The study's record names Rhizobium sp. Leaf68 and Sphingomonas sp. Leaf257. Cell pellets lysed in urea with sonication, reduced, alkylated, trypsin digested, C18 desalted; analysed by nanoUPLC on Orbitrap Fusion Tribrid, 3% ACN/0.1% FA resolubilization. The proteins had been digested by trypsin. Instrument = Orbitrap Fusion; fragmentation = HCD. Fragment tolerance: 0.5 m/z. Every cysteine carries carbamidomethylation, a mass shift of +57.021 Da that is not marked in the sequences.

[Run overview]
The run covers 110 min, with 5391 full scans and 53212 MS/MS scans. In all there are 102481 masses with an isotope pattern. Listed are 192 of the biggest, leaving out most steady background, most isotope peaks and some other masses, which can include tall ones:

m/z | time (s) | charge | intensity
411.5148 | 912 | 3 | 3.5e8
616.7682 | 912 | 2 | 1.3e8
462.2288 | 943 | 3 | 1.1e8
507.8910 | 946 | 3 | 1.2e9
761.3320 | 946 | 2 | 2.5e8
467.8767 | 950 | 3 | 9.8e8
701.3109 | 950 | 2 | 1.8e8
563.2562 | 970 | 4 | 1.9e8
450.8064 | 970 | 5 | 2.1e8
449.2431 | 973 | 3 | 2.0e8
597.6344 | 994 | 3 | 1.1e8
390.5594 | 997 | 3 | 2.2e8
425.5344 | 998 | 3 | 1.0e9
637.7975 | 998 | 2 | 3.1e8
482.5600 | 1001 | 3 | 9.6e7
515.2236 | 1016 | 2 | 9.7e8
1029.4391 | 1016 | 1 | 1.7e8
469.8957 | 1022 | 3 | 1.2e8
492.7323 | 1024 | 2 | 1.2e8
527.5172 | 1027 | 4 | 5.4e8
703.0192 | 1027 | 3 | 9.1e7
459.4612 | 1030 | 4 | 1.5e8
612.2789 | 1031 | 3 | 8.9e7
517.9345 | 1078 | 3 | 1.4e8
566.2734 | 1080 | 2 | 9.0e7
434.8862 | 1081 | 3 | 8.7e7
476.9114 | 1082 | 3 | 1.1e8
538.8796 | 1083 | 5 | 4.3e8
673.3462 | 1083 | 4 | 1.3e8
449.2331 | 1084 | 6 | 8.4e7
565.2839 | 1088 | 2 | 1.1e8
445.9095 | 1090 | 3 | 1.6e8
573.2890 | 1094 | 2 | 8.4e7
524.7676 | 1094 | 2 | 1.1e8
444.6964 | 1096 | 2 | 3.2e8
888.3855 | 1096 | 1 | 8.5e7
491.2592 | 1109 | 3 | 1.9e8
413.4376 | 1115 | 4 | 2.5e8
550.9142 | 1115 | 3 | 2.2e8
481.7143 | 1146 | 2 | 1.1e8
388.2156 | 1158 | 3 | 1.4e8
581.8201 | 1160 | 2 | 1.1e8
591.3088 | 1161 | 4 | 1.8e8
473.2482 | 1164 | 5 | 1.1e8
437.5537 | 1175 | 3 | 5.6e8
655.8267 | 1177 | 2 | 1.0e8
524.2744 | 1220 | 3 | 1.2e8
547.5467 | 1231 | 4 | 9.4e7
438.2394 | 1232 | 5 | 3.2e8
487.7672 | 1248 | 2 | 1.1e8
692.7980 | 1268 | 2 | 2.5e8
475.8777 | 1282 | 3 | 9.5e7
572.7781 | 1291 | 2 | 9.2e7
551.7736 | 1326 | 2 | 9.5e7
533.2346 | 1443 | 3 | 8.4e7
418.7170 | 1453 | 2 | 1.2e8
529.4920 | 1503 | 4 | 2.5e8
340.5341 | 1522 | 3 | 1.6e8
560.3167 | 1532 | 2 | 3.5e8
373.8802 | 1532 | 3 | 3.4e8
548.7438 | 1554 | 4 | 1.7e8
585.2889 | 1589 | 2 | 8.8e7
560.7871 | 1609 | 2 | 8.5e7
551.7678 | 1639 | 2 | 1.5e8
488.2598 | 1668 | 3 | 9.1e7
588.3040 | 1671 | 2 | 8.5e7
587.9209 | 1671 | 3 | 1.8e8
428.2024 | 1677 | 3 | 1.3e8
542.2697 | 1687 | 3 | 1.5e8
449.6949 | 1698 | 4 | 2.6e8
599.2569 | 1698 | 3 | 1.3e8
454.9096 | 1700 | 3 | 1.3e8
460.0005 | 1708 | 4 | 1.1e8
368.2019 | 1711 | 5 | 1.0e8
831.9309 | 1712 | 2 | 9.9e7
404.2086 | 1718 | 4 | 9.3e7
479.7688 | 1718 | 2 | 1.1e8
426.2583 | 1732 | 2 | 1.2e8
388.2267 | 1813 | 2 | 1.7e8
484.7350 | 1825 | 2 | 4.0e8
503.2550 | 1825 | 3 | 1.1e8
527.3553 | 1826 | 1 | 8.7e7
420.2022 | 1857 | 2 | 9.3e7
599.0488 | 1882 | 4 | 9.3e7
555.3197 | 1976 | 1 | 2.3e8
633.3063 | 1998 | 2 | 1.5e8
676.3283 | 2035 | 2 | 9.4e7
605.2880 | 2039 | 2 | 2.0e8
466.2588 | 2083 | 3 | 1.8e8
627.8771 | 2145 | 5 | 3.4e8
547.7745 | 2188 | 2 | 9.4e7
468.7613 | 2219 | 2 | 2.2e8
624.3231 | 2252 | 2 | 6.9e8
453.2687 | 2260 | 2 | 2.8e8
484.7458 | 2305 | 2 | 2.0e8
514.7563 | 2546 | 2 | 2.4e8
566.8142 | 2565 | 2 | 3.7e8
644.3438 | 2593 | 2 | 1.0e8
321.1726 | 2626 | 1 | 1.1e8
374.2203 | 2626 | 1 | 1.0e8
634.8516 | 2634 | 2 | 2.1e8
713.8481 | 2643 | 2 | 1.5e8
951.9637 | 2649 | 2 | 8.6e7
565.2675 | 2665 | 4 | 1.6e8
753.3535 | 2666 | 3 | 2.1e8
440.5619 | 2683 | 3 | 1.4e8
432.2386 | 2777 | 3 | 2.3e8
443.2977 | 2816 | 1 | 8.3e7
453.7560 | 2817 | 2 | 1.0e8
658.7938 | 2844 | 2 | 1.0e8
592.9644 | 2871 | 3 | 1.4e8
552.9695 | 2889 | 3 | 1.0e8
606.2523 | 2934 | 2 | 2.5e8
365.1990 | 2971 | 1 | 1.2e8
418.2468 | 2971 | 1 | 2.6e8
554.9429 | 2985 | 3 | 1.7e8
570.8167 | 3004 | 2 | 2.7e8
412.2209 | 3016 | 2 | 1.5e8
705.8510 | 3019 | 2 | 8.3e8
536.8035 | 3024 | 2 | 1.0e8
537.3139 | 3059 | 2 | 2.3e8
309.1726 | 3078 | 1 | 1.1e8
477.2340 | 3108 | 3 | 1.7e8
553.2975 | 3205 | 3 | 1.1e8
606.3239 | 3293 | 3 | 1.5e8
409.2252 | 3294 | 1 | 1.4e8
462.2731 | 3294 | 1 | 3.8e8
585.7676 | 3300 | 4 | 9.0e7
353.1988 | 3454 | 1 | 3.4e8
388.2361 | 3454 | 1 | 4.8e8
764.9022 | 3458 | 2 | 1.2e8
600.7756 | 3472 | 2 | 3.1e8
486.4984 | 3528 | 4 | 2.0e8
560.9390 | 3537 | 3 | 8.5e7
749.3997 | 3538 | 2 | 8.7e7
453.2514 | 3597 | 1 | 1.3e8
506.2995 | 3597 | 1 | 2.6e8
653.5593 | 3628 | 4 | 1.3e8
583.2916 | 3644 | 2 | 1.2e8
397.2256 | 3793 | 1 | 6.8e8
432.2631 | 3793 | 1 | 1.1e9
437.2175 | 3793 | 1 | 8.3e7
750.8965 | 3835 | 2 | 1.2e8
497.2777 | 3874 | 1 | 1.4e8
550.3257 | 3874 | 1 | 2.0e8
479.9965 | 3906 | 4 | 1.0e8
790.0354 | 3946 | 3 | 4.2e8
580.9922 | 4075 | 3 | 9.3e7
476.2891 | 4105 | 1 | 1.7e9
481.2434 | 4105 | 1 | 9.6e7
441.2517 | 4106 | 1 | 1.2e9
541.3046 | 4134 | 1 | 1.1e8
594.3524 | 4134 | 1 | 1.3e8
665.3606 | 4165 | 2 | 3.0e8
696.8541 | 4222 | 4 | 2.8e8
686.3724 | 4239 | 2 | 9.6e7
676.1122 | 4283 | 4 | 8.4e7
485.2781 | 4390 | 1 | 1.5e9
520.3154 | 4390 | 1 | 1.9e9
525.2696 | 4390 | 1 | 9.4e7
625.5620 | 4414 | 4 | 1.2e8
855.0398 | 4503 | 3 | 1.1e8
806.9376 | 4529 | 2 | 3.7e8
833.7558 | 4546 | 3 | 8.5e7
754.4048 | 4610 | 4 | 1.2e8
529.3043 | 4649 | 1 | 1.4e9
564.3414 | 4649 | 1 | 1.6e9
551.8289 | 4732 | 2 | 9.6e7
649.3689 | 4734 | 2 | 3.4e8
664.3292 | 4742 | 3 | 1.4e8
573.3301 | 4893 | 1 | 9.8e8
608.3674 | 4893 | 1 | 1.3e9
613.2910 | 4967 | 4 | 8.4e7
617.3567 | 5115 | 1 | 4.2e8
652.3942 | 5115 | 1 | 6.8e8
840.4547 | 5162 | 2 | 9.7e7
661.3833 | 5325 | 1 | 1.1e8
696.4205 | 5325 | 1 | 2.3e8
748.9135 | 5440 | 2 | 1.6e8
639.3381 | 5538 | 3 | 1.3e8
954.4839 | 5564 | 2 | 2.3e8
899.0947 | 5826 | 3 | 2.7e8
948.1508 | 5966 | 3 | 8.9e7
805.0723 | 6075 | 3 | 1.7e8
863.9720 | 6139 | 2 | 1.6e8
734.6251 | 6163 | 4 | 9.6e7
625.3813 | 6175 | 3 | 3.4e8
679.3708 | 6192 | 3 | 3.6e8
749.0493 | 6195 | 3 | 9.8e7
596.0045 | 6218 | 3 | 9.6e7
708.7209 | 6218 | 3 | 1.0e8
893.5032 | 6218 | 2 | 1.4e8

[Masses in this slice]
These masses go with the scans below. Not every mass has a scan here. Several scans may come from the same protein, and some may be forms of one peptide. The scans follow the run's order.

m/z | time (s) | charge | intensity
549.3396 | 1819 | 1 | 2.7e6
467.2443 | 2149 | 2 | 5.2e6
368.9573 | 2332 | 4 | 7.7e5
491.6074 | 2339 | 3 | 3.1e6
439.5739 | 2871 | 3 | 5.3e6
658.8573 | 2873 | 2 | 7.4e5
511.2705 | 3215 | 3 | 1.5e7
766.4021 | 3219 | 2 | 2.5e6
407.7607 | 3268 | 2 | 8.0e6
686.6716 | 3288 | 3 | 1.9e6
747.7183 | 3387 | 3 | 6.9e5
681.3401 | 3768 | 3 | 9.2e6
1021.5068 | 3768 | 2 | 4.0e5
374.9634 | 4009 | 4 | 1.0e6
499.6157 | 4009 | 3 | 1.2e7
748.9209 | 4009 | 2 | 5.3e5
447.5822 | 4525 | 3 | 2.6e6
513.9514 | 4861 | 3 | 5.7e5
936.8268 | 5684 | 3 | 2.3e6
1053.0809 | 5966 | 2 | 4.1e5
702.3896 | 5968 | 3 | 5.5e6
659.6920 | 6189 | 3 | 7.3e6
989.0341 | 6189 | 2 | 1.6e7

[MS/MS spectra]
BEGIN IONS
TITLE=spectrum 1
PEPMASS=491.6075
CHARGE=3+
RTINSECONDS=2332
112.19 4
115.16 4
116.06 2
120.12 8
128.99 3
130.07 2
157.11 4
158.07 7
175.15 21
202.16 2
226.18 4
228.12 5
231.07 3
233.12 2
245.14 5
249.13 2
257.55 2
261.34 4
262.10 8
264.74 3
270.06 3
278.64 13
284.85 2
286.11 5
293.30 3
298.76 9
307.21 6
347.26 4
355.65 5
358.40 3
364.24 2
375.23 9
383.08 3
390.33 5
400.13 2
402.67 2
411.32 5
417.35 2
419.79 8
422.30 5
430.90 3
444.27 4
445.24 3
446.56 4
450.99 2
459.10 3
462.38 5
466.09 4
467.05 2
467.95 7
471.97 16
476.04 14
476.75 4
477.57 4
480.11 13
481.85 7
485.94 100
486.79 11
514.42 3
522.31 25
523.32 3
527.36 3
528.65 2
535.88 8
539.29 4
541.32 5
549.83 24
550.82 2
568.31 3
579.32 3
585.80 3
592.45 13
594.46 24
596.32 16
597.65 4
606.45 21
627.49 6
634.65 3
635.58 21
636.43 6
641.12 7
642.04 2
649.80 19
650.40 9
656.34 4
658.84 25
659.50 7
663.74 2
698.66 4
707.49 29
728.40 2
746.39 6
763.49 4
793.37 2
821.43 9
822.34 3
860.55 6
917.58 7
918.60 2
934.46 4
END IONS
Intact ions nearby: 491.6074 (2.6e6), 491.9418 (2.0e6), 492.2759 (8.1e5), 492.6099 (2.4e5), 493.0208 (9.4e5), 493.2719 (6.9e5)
Candidate: RENRGPQIFLSR (0.99)
Fragment matches: imm F at 120.12, y_1 at 175.15, y_2 at 262.10, b_4++ at 278.64, b_2 at 286.11, y_3 at 375.23, b_3 at 400.13, p-H2O+++ at 485.94, y_4 at 522.31, y_4 M+1 at 523.32, b_4-NH3 at 539.29, b_9++ at 549.83, y_10++ at 594.46, b_5-NH3 at 596.32, b_10++ at 606.45, y_5 at 635.58, y_5 M+1 at 636.43, b_11++ or y_11-H2O++ at 649.80, y_11++ at 658.84, y_6 at 763.49, b_7-NH3 at 821.43, b_7-NH3 M+1 at 822.34, y_7 at 860.55, y_8 at 917.58, y_8 M+1 at 918.60

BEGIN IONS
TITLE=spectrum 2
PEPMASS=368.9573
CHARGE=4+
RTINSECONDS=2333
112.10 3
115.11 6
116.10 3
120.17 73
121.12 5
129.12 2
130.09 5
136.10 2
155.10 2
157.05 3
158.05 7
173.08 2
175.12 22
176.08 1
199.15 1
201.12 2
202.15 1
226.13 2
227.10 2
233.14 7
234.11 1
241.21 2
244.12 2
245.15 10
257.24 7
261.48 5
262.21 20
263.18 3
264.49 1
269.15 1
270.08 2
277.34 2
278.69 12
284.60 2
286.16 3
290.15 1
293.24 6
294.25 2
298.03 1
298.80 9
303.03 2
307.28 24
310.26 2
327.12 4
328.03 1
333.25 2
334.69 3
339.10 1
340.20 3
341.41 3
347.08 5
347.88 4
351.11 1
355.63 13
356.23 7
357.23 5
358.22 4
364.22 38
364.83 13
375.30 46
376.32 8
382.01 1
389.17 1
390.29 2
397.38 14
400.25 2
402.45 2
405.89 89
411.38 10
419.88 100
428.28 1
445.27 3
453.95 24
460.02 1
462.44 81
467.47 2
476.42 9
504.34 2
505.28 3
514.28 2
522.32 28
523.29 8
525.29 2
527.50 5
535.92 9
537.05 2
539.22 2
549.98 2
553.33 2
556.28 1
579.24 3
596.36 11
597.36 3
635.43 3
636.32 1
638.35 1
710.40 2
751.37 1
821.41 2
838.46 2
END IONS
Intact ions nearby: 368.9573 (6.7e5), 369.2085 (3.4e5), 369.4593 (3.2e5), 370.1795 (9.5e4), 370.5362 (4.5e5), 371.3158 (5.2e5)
Same neutral mass as scan 1, at another charge and at about the same time. Shared peaks include that scan's b_2, b_4++, b_9++, y_1, y_2, y_3, y_4 and y_5.
Candidate: RENRGPQIFLSR (0.99)
Fragment matches: imm F at 120.17, y_1 at 175.12, y_2-NH3 at 245.15, y_2 at 262.21, b_4++ at 278.69, b_2 at 286.16, b_5++ at 307.28, b_6++ at 355.63, p-H2O++++ at 364.83, y_3 at 375.30, y_3 M+1 at 376.32, b_7++ at 419.88, b_8++ at 476.42, y_4 at 522.32, y_4 M+1 at 523.29, b_9++ at 549.98, b_5-NH3 at 596.36, b_5-NH3 M+1 at 597.36, y_5 at 635.43, y_5 M+1 at 636.32, b_6 at 710.40, b_7 at 838.46

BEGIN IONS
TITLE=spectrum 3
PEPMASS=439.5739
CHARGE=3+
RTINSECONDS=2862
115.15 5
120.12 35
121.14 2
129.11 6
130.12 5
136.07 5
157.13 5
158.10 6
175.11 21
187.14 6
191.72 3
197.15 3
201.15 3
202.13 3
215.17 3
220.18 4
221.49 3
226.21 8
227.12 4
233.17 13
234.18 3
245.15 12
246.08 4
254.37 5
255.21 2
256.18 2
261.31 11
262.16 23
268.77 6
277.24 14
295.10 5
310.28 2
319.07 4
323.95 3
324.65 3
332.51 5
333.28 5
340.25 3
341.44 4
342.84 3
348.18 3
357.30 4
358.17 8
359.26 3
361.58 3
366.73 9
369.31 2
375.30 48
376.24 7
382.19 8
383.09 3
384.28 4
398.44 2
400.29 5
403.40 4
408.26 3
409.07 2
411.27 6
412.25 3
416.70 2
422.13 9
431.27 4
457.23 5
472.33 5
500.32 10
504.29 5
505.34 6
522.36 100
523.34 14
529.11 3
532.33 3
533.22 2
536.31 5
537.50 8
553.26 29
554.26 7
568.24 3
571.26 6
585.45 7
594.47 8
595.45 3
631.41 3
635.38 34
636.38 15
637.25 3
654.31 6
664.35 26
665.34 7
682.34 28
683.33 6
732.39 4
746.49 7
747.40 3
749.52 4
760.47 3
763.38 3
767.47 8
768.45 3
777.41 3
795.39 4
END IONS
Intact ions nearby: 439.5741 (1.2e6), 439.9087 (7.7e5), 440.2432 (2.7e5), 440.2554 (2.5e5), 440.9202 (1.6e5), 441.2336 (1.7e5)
Compared with scan 2, this peptide measures about 156.10 Da lighter. Shared peaks include scan 2's y_1, y_2, y_3, y_4 and y_5. Shifted by that mass: scan 2's b_7 to 682.34 (b_6 here).
Candidate: ENRGPQIFLSR (0.99)
Fragment matches: imm F at 120.12, y_1 at 175.11, y_2-NH3 at 245.15, y_2 at 262.16, y_3-NH3 at 358.17, y_3-NH3 M+1 at 359.26, y_3 at 375.30, y_3 M+1 at 376.24, b_3 at 400.29, b_4 at 457.23, y_4 at 522.36, y_4 M+1 at 523.34, y_5 at 635.38, y_5 M+1 at 636.38, b_6-H2O at 664.35, b_6 at 682.34, b_6 M+1 at 683.33, y_6 at 763.38, b_7 at 795.39

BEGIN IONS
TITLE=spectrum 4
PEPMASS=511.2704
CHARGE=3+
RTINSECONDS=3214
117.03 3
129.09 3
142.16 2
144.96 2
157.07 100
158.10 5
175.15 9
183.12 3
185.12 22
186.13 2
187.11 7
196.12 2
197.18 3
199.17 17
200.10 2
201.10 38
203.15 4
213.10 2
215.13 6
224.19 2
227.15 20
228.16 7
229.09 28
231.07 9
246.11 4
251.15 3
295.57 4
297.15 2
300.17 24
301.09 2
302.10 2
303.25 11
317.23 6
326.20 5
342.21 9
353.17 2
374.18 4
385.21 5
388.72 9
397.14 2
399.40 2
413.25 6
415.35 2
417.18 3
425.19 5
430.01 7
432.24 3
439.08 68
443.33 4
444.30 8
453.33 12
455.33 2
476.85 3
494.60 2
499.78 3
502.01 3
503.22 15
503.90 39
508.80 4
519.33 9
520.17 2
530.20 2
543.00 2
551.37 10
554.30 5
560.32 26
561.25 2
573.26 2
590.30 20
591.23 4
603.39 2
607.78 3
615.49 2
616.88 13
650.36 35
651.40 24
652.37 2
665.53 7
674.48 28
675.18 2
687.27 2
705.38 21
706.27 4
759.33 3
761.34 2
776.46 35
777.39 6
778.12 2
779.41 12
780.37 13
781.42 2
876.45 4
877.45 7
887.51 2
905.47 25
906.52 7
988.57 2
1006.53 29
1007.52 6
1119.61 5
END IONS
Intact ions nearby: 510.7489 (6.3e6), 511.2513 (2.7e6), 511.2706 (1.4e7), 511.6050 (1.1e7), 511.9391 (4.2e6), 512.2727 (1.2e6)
Candidate: AIDILTEADASEKR (0.99)
Fragment matches: a_2 or y_1-H2O at 157.07, y_1 at 175.15, b_2 at 185.12, b_3 at 300.17, y_2 at 303.25, y_6++ at 353.17, y_7++ at 388.72, b_4 at 413.25, y_3 at 432.24, y_8++ at 453.33, y_9++ at 503.90, y_4 at 519.33, y_4 M+1 at 520.17, y_10++ at 560.32, y_5 at 590.30, y_5 M+1 at 591.23, y_11++ at 616.88, y_12++ at 674.48, y_6 at 705.38, y_6 M+1 at 706.27, y_7 at 776.46, y_7 M+1 at 777.39, y_8 at 905.47, y_8 M+1 at 906.52, y_9 at 1006.53, y_9 M+1 at 1007.52, y_10 at 1119.61

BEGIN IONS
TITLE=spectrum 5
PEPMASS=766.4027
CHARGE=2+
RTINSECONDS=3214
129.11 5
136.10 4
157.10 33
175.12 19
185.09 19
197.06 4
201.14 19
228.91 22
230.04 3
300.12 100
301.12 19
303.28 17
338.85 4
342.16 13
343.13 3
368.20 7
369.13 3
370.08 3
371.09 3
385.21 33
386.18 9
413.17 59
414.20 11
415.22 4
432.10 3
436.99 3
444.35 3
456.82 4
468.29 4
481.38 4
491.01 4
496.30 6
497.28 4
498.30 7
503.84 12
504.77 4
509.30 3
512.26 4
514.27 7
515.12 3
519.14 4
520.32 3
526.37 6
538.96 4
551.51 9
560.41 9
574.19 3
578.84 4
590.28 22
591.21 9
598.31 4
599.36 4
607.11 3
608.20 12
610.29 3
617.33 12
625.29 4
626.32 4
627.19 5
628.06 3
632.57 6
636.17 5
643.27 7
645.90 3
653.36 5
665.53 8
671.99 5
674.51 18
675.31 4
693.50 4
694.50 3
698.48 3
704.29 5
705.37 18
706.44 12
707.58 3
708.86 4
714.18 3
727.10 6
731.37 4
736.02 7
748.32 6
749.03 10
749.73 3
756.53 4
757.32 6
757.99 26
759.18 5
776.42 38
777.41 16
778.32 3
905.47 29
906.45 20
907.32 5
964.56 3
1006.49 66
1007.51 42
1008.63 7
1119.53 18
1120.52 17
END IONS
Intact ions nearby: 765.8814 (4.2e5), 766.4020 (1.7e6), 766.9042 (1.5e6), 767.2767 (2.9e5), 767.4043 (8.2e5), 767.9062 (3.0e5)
Same neutral mass as scan 4, at another charge and at about the same time. The peaks in common include scan 4's y_6, y_7, y_8, y_9, y_9++, y_10, y_10++ and y_12++.
Candidate: AIDILTEADASEKR (0.99)
Fragment matches: a_2 at 157.10, y_1 at 175.12, b_2 at 185.09, b_3 at 300.12, y_2 at 303.28, a_4 at 385.21, b_4 at 413.17, b_4 M+1 at 414.20, a_5 at 498.30, y_9++ at 503.84, b_5 at 526.37, y_10-H2O++ at 551.51, y_10++ at 560.41, y_5 at 590.28, y_5 M+1 at 591.21, a_6 at 599.36, y_12-H2O++ at 665.53, y_12++ at 674.51, y_6 at 705.37, b_7 at 756.53, y_7 at 776.42, y_7 M+1 at 777.41, y_8 at 905.47, y_8 M+1 at 906.45, y_9 at 1006.49, y_9 M+1 at 1007.51, y_10 at 1119.53

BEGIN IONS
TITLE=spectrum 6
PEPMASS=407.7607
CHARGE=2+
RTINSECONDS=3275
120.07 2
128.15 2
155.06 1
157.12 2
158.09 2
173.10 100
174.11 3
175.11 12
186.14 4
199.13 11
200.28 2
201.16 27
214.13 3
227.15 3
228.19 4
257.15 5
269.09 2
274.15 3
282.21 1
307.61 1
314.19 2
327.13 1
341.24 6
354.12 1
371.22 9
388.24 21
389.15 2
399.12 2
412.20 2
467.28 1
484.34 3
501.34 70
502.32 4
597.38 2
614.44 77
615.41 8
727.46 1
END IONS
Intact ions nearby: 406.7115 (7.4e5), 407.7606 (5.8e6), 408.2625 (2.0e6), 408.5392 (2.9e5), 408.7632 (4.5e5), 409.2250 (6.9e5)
Candidate: SLILNVR (0.50) or SIILNVR (0.50)
These differ only by I and L, which have the same mass.
Fragment matches (first sequence): y_1-NH3 at 158.09, a_2 at 173.10, y_1 at 175.11, b_2 at 201.16, y_2-NH3 at 257.15, y_2 at 274.15, y_3-NH3 at 371.22, y_3 at 388.24, y_3 M+1 at 389.15, y_4-NH3 at 484.34, y_4 at 501.34, y_4 M+1 at 502.32, y_5-NH3 at 597.38, y_5 at 614.44, y_5 M+1 at 615.41

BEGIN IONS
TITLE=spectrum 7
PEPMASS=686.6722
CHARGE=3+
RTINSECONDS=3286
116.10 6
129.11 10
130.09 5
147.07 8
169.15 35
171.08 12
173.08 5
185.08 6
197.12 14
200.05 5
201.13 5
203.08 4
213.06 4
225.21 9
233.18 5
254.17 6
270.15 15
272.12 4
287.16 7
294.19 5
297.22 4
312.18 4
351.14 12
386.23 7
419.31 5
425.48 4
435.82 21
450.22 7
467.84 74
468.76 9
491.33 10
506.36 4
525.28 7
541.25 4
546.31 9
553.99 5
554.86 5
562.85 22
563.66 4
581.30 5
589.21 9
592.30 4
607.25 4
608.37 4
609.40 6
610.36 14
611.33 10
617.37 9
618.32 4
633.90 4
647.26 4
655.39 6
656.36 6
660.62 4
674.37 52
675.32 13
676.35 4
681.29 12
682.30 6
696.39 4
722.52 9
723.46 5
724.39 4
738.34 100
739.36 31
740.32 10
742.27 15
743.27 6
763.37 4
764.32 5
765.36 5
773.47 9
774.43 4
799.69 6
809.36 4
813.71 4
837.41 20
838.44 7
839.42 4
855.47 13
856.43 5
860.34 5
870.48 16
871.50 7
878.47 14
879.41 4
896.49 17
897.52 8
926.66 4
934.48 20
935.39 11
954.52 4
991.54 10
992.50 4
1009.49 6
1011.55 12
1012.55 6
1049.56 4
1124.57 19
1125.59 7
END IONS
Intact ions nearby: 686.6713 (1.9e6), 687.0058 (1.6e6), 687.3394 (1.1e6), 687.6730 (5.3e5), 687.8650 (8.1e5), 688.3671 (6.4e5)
Candidate: IGVISHDSSIDPVGACVGM(ox)K (0.99)
Fragment matches: y_1-H2O at 129.11, y_1 at 147.07, b_2 at 171.08, b_3 at 270.15, y_2 at 294.19, y_3 at 351.14, y_4 at 450.22, y_9++ at 467.84, y_10++ at 525.28, b_11++ at 562.85, y_5-H2O at 592.30, y_5 at 610.36, y_6 at 681.29, y_6 M+1 at 682.30, b_7 at 722.52, b_7 M+1 at 723.46, y_7 at 738.34, y_7 M+1 at 739.36, b_8 at 809.36, y_8 at 837.41, b_9-H2O at 878.47, b_9-H2O M+1 at 879.41, b_9 at 896.49, b_9 M+1 at 897.52, y_9 at 934.48, y_9 M+1 at 935.39, b_10-H2O at 991.54, b_10-H2O M+1 at 992.50, b_10 at 1009.49, y_10 at 1049.56, b_11 at 1124.57, b_11 M+1 at 1125.59

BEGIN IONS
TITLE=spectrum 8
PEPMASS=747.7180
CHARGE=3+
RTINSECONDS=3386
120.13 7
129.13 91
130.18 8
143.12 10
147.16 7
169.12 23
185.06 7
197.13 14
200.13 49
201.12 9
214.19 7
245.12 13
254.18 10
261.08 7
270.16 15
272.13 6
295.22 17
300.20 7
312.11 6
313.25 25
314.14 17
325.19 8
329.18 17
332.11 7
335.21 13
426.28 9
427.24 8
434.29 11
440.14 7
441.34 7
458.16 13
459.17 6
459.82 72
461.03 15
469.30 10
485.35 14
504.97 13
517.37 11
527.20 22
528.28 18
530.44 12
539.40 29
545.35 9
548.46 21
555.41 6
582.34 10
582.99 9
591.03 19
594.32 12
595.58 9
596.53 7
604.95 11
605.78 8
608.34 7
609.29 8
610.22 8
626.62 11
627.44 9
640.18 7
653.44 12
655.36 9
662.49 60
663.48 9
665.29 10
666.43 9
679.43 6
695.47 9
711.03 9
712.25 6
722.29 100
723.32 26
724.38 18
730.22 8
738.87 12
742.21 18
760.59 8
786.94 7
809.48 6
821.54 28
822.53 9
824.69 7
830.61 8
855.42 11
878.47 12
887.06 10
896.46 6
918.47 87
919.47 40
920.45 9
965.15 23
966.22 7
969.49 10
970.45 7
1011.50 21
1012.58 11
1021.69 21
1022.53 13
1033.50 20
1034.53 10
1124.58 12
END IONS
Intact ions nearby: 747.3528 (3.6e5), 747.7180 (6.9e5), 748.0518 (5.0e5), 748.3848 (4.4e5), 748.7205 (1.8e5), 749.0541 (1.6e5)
Candidate: AKIGVISHDSSIDPVGACVGMK (0.99)
Fragment matches: y_1-H2O at 129.13, y_1 at 147.16, b_2 at 200.13, y_2-NH3 at 261.08, b_3-H2O at 295.22, b_3 at 313.25, y_3 at 335.21, y_4 at 434.29, y_9++ at 459.82, b_5 at 469.30, b_10++ at 504.97, y_10++ at 517.37, b_11-H2O++ at 539.40, b_11++ at 548.46, b_6 at 582.34, y_5 at 594.32, b_12++ at 604.95, y_12-H2O++ at 608.34, b_13-H2O++ at 653.44, b_13++ at 662.49, y_6 at 665.29, b_14++ at 711.03, y_7 at 722.29, y_7 M+1 at 723.32, b_15++ at 760.59, y_15++ at 786.94, y_8 or y_16-H2O++ at 821.54, b_17++ at 824.69, y_16++ at 830.61, y_17++ at 887.06, y_9 at 918.47, y_9 M+1 at 919.47, y_19++ at 965.15, y_20++ at 1021.69, y_10 at 1033.50, y_10 M+1 at 1034.53

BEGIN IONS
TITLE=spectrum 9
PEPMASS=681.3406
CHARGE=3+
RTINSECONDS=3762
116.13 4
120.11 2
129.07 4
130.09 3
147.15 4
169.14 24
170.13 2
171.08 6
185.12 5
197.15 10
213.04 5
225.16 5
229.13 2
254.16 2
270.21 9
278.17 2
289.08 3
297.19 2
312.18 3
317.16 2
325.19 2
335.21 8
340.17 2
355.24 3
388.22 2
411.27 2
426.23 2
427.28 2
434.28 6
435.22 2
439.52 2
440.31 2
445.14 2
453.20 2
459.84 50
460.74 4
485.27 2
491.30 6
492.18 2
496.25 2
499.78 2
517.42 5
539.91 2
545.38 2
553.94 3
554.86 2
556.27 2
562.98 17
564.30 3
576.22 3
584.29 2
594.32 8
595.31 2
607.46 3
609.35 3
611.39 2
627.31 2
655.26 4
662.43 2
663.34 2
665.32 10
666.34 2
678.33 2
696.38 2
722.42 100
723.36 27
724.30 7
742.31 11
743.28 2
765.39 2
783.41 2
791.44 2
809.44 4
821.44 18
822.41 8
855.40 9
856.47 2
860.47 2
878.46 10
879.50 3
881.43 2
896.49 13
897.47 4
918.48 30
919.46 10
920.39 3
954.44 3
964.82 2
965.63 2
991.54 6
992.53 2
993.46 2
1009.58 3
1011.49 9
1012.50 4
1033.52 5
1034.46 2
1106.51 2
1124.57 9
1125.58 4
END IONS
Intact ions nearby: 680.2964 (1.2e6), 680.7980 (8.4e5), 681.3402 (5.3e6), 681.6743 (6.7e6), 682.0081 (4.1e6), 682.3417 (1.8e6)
Relative to scan 7, the neutral mass is about 15.99 Da lighter. Shared peaks include scan 7's b_2, b_3, b_8, b_9, b_10, b_11, b_11++ and y_1. Moved by the same mass: scan 7's y_3 to 335.21, y_4 to 434.28, y_5 to 594.32, y_6 to 665.32, y_8 to 821.44.
Candidate: IGVISHDSSIDPVGACVGMK (0.99)
Fragment matches: y_1 at 147.15, b_2 at 171.08, b_3 at 270.21, y_3-H2O at 317.16, y_3 at 335.21, y_8++ at 411.27, y_4 at 434.28, y_4 M+1 at 435.22, y_9++ at 459.84, y_10++ at 517.42, b_11++ at 562.98, y_5 at 594.32, y_5 M+1 at 595.31, b_6 at 607.46, b_12++ at 611.39, y_6 at 665.32, y_6 M+1 at 666.34, b_7 or y_7 at 722.42, b_8 at 809.44, y_8 at 821.44, y_8 M+1 at 822.41, b_9 at 896.49, b_9 M+1 at 897.47, y_9 at 918.48, y_9 M+1 at 919.46, b_10-H2O at 991.54, b_10-H2O M+1 at 992.53, b_10 at 1009.58, y_10 at 1033.52, y_10 M+1 at 1034.46, b_11 at 1124.57, b_11 M+1 at 1125.58

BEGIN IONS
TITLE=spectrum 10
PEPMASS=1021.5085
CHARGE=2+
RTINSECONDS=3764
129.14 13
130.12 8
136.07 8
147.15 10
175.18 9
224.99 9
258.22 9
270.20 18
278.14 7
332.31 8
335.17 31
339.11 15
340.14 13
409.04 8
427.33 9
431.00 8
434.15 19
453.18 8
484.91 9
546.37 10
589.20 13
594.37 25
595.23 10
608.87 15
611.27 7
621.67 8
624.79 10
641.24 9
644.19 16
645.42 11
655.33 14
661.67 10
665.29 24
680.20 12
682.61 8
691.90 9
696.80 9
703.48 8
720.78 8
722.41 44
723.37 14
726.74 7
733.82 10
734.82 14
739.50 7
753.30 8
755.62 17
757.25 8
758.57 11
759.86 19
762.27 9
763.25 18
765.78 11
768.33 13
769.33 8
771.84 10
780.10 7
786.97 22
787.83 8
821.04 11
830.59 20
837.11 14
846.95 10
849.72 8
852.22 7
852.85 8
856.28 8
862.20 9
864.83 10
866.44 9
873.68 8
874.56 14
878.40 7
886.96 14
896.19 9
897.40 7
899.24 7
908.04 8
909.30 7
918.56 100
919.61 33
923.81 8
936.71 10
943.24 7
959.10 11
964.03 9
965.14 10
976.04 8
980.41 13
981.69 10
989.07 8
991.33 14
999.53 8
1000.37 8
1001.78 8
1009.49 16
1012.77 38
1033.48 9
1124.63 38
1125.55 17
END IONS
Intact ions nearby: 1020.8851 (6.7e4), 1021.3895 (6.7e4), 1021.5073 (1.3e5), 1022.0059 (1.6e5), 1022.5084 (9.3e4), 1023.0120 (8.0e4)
The same neutral mass as scan 9, at another charge and at about the same time. The peaks in common include scan 9's b_11, y_1, y_3, y_4, y_5, y_6, y_9 and y_10.
Candidate: IGVISHDSSIDPVGACVGMK (0.99)
Fragment matches: y_1-H2O at 129.14, y_1 at 147.15, b_3 at 270.20, y_2 at 278.14, y_3 at 335.17, y_4 at 434.15, y_5 at 594.37, y_5 M+1 at 595.23, y_6 at 665.29, y_7 or b_7 at 722.41, y_15++ at 786.97, y_16++ at 830.59, b_9-H2O at 878.40, y_17++ at 886.96, y_9 at 918.56, y_9 M+1 at 919.61, y_18++ at 936.71, y_19++ at 965.14, b_10 at 1009.49, p-H2O++ at 1012.77, y_10 at 1033.48, b_11 at 1124.63, b_11 M+1 at 1125.55

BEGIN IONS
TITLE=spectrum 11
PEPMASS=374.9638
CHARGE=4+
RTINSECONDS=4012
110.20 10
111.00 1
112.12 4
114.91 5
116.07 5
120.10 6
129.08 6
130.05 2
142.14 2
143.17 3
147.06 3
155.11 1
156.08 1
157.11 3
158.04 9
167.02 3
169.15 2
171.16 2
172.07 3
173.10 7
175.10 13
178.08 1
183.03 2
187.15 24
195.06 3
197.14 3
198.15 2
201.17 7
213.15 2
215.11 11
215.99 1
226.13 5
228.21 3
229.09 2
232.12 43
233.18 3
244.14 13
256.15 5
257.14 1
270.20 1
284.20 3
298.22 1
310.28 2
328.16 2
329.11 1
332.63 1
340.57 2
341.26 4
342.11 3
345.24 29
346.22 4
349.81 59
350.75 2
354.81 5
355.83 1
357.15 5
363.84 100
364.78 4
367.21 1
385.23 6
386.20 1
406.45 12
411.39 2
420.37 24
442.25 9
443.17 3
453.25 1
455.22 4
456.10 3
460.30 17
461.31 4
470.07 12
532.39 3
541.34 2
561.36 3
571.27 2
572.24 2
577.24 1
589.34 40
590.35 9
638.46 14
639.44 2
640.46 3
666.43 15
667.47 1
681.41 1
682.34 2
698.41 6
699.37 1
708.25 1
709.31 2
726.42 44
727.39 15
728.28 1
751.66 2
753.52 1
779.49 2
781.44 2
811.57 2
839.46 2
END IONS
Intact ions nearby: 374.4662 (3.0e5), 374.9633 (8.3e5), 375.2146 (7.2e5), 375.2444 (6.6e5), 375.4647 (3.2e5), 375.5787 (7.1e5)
Candidate: RVEFGHIVVDLGR (0.99)
Fragment matches: imm H at 110.20, imm F at 120.10, y_1-H2O at 157.11, y_1-NH3 at 158.04, y_1 at 175.10, y_2-NH3 at 215.11, a_2 at 228.21, y_2 at 232.12, b_2 at 256.15, y_3 at 345.24, b_6++ at 363.84, b_3 at 385.23, b_3 M+1 at 386.20, b_7++ at 420.37, y_4 at 460.30, y_4 M+1 at 461.31, b_8++ at 470.07, b_4 at 532.39, b_5 at 589.34, b_5 M+1 at 590.35, b_6 at 726.42, b_6 M+1 at 727.39

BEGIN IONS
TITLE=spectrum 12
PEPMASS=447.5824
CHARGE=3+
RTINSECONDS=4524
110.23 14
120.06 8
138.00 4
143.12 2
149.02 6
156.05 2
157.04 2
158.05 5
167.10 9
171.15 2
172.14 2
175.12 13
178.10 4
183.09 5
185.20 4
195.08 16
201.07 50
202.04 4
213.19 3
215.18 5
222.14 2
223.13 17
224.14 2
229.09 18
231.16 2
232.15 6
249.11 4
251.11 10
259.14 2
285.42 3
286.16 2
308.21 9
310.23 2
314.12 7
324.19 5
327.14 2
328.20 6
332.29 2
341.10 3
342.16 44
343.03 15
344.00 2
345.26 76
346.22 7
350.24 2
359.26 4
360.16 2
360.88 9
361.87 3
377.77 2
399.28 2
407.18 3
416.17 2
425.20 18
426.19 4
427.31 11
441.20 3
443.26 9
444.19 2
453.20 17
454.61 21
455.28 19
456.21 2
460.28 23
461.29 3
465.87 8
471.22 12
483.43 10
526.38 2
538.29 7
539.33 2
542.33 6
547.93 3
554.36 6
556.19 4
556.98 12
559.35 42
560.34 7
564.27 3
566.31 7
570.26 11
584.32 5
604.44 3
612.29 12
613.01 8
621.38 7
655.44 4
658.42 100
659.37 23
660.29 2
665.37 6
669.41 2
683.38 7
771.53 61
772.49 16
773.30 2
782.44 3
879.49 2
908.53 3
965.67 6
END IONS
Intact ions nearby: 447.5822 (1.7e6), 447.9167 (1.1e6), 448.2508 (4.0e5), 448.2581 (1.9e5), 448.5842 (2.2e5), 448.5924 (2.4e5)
Against scan 11, this peptide measures about 156.10 Da lighter. Recurring here: scan 11's y_1, y_2, y_3 and y_4. Moved by the same mass, divided by the ion's charge: that scan's b_3 to 229.09 (b_2 here), b_6 to 570.26 (b_5 here), b_7++ to 342.16 (b_6++ here).
Candidate: VEFGHIVVDLGR (0.99)
Fragment matches: imm H at 110.23, imm F at 120.06, y_1 at 175.12, a_2 at 201.07, y_2-NH3 at 215.18, b_2 at 229.09, y_2 at 232.15, y_3-NH3 at 328.20, b_6++ at 342.16, y_3 at 345.26, y_4-NH3 at 443.26, y_4-NH3 M+1 at 444.19, y_8++ at 454.61, y_4 at 460.28, y_4 M+1 at 461.29, y_9++ at 483.43, y_10++ at 556.98, y_5 at 559.35, y_5 M+1 at 560.34, b_5 at 570.26, y_11++ at 621.38, y_6 at 658.42, y_6 M+1 at 659.37, b_6-H2O at 665.37, b_6 at 683.38, y_7 at 771.53, y_7 M+1 at 772.49, b_7 at 782.44, y_8 at 908.53, y_9 at 965.67

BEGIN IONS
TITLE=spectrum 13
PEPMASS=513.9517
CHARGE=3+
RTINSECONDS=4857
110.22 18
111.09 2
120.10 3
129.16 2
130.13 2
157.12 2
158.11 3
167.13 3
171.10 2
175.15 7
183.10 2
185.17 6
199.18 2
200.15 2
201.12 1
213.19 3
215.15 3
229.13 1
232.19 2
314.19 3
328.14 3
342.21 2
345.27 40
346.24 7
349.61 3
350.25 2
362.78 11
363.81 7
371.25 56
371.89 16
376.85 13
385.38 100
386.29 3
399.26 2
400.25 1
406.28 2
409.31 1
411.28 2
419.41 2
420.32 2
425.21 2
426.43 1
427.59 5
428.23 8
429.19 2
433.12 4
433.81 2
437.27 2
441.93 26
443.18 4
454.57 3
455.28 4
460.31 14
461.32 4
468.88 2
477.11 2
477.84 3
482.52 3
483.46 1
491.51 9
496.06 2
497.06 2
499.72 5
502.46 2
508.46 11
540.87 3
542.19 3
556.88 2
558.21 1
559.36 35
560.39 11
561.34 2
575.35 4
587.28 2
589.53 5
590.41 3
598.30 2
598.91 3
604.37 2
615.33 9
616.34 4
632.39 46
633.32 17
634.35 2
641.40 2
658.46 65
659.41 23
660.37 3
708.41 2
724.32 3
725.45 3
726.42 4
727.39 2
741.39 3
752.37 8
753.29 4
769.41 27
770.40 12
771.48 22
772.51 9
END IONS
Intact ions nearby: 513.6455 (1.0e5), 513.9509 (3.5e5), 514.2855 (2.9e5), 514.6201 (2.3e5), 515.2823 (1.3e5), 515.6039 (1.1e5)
Against scan 11, the neutral mass is about 43.01 Da heavier. The peaks in common include scan 11's y_1, y_3 and y_4. Shifted by that mass, divided by the ion's charge: that scan's b_3 to 428.23, b_4 to 575.35, b_5 to 632.39, b_6 to 769.41, b_6++ to 385.38.
Candidate: (carb)-RVEFGHIVVDLGR (0.70) or other (0.30)
Fragment matches: imm H at 110.22, imm F at 120.10, y_1-H2O at 157.12, y_1-NH3 at 158.11, y_1 at 175.15, y_3 at 345.27, y_10+++ at 371.89, b_6++ at 385.38, b_3-NH3 at 411.28, b_3 at 428.23, b_3 M+1 at 429.19, b_7++ at 441.93, y_4 at 460.31, y_4 M+1 at 461.32, b_8++ at 491.51, b_9++ at 540.87, y_10++ at 556.88, y_5 at 559.36, y_5 M+1 at 560.39, b_4 at 575.35, b_5-NH3 at 615.33, b_5-NH3 M+1 at 616.34, b_5 at 632.39, b_5 M+1 at 633.32, y_6 at 658.46, y_6 M+1 at 659.41, b_6 at 769.41, b_6 M+1 at 770.40, y_7 at 771.48, y_7 M+1 at 772.51

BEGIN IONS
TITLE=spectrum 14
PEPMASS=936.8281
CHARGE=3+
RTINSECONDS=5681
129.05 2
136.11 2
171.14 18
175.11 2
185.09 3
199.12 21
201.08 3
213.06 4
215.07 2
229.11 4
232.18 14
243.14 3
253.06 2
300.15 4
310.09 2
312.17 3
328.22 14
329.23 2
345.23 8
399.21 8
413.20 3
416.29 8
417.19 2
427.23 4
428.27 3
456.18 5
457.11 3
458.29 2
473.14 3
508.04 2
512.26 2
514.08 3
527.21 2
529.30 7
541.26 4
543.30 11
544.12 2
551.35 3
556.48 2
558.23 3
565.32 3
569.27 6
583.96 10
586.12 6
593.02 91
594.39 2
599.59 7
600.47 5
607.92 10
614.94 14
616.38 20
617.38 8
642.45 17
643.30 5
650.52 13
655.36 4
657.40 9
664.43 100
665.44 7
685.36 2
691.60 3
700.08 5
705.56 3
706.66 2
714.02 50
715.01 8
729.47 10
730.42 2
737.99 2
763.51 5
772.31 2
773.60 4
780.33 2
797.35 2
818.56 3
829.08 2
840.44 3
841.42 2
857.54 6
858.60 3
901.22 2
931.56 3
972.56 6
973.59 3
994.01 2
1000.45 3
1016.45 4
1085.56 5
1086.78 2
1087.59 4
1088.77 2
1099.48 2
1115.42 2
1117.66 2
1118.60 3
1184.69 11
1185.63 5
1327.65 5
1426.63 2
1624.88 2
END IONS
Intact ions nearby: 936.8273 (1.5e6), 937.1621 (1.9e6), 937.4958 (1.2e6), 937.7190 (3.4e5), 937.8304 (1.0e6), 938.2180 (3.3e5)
Candidate: VVIDEEEDRIEVVVPDDQLSLAIGR (0.99)
Fragment matches: a_2 at 171.14, y_1 at 175.11, b_2 at 199.12, y_2-NH3 at 215.07, y_2 at 232.18, b_3 at 312.17, y_3-NH3 at 328.22, y_3 at 345.23, y_4 at 416.29, y_4 M+1 at 417.19, b_4 at 427.23, y_5 at 529.30, b_9++ at 543.30, y_11-H2O++ at 583.96, y_11++ at 593.02, y_6 at 616.38, y_6 M+1 at 617.38, y_12++ at 642.45, a_6 at 657.40, b_11++ at 664.43, b_6 at 685.36, b_12++ at 714.02, y_7 at 729.47, y_7 M+1 at 730.42, b_13++ at 763.51, y_8 at 857.54, y_8 M+1 at 858.60, y_9 at 972.56, y_9 M+1 at 973.59, b_9 at 1085.56, y_10 at 1087.59, y_10 M+1 at 1088.77, y_11 at 1184.69, y_11 M+1 at 1185.63, b_11 at 1327.65, b_12 at 1426.63, b_14 at 1624.88

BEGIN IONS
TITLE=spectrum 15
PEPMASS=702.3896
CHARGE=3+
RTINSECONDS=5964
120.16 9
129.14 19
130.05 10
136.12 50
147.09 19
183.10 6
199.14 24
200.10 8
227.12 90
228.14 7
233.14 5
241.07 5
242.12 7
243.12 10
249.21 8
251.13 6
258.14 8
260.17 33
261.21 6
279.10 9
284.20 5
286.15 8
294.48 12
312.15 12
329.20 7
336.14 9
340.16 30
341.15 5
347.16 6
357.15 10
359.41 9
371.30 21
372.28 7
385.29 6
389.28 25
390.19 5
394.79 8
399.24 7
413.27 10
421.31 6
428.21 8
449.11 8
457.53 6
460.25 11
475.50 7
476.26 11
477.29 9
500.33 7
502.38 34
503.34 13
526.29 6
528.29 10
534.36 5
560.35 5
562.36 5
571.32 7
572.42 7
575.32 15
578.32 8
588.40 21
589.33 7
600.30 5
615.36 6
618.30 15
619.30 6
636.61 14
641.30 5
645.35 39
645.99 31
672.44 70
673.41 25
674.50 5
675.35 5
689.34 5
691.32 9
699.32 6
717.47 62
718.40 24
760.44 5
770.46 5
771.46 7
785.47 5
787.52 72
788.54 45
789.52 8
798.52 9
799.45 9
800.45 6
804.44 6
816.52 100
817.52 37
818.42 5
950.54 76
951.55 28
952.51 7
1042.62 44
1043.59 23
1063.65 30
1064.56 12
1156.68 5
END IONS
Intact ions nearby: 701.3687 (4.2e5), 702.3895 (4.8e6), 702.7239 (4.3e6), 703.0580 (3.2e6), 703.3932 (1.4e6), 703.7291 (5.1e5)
Candidate: KLFAQEVPEIYDGIIEIK (0.99)
Fragment matches: imm F at 120.16, y_1-H2O at 129.14, imm Y at 136.12, y_1 at 147.09, y_2 at 260.17, b_6++ at 359.41, b_3-H2O or y_3-H2O at 371.30, y_3 or b_3 at 389.28, b_4 at 460.25, y_4 at 502.38, y_4 M+1 at 503.34, b_5-NH3 at 571.32, b_10++ at 578.32, b_5 at 588.40, b_5 M+1 at 589.33, y_5 at 615.36, y_11-H2O++ at 636.61, y_11++ at 645.35, y_6 at 672.44, y_6 M+1 at 673.41, b_6 or b_12++ at 717.47, y_7-NH3 at 770.46, y_7 at 787.52, y_7 M+1 at 788.54, b_7-H2O at 798.52, b_7 at 816.52, b_7 M+1 at 817.52, y_8 at 950.54, y_8 M+1 at 951.55, b_9 at 1042.62, b_9 M+1 at 1043.59, y_9 at 1063.65, y_9 M+1 at 1064.56

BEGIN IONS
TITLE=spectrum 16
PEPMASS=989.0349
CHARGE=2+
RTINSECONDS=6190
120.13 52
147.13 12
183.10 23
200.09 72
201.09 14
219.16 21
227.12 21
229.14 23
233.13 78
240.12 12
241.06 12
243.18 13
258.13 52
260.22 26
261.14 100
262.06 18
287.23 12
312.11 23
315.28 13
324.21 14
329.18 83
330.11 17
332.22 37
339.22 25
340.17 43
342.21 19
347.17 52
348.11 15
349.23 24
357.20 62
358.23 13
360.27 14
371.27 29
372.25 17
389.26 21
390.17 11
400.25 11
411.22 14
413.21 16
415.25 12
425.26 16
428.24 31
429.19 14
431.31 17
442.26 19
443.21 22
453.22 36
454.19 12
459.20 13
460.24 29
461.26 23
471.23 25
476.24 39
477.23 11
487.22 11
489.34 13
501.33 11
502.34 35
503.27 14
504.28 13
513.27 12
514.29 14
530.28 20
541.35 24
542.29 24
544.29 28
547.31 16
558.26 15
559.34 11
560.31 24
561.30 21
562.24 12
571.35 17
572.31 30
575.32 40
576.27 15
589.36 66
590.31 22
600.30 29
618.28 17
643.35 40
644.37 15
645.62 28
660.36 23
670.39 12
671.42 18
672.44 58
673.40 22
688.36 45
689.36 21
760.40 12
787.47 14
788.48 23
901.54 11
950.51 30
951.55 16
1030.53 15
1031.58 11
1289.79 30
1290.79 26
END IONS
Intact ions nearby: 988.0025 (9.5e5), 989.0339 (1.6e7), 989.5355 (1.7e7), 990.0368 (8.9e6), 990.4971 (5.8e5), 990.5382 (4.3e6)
Relative to scan 15, this peptide measures about 128.09 Da lighter. Shared peaks include scan 15's y_1, y_2, y_4, y_6, y_7 and y_8. Moved by the same mass: that scan's b_4 to 332.22 (b_3 here), b_5 to 460.24 (b_4 here), b_7 to 688.36 (b_6 here).
Candidate: LFAQEVPEIYDGIIEIK (0.98)
Fragment matches: imm F at 120.13, y_1 at 147.13, a_2 at 233.13, b_2-H2O or y_2-NH3 at 243.18, y_2 at 260.22, b_2 at 261.14, b_3 at 332.22, y_3-H2O at 371.27, y_3 at 389.26, b_4-H2O at 442.26, b_4-NH3 at 443.21, b_4 at 460.24, y_8++ at 476.24, y_4 at 502.34, y_4 M+1 at 503.27, b_5-H2O at 571.35, b_5-NH3 at 572.31, b_5 at 589.36, b_5 M+1 at 590.31, a_6 at 660.36, b_6-H2O at 670.39, b_6-NH3 at 671.42, y_6 at 672.44, y_6 M+1 at 673.40, b_6 at 688.36, b_6 M+1 at 689.36, y_7 at 787.47, y_8 at 950.51, y_8 M+1 at 951.55, y_11 at 1289.79, y_11 M+1 at 1290.79

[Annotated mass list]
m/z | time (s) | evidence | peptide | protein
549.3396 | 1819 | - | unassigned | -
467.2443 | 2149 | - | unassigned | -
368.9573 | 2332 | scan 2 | RENRGPQIFLSR | nusA
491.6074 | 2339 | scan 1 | RENRGPQIFLSR | nusA
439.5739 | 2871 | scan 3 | ENRGPQIFLSR | nusA
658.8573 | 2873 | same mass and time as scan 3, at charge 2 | ENRGPQIFLSR | nusA
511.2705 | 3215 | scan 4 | AIDILTEADASEKR | nusA
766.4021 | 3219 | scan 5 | AIDILTEADASEKR | nusA
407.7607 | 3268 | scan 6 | SLILNVR (I or L uncertain) | nusA
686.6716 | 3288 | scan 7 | IGVISHDSSIDPVGACVGM(ox)K | nusA
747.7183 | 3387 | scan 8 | AKIGVISHDSSIDPVGACVGMK | nusA
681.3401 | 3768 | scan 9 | IGVISHDSSIDPVGACVGMK | nusA
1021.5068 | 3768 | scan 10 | IGVISHDSSIDPVGACVGMK | nusA
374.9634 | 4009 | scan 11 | RVEFGHIVVDLGR | nusA
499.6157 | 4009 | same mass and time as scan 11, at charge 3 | RVEFGHIVVDLGR | nusA
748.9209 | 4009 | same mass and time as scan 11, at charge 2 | RVEFGHIVVDLGR | nusA
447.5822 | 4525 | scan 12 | VEFGHIVVDLGR | nusA
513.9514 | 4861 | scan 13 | (carb)-RVEFGHIVVDLGR (uncertain) | nusA, if the peptide is right
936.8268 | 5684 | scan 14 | VVIDEEEDRIEVVVPDDQLSLAIGR | nusA
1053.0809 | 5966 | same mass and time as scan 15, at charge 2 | KLFAQEVPEIYDGIIEIK | nusA
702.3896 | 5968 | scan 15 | KLFAQEVPEIYDGIIEIK | nusA
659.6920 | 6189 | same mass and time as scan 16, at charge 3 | LFAQEVPEIYDGIIEIK | nusA
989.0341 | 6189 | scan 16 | LFAQEVPEIYDGIIEIK | nusA

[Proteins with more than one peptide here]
- Scans 1, 2, 3, 4, 5, 6, 7, 8, 9, 10, 11, 12, 14, 15 and 16: 11 peptides of Transcription termination/antitermination protein NusA (nusA, A0ABU5LQP9, Sphingomonas sanguinis). These scans cover residues 151-163, 187-205, 213-230, 240-261, 302-326 and 341-354 of its 538 residues. Scan 13 may belong here too.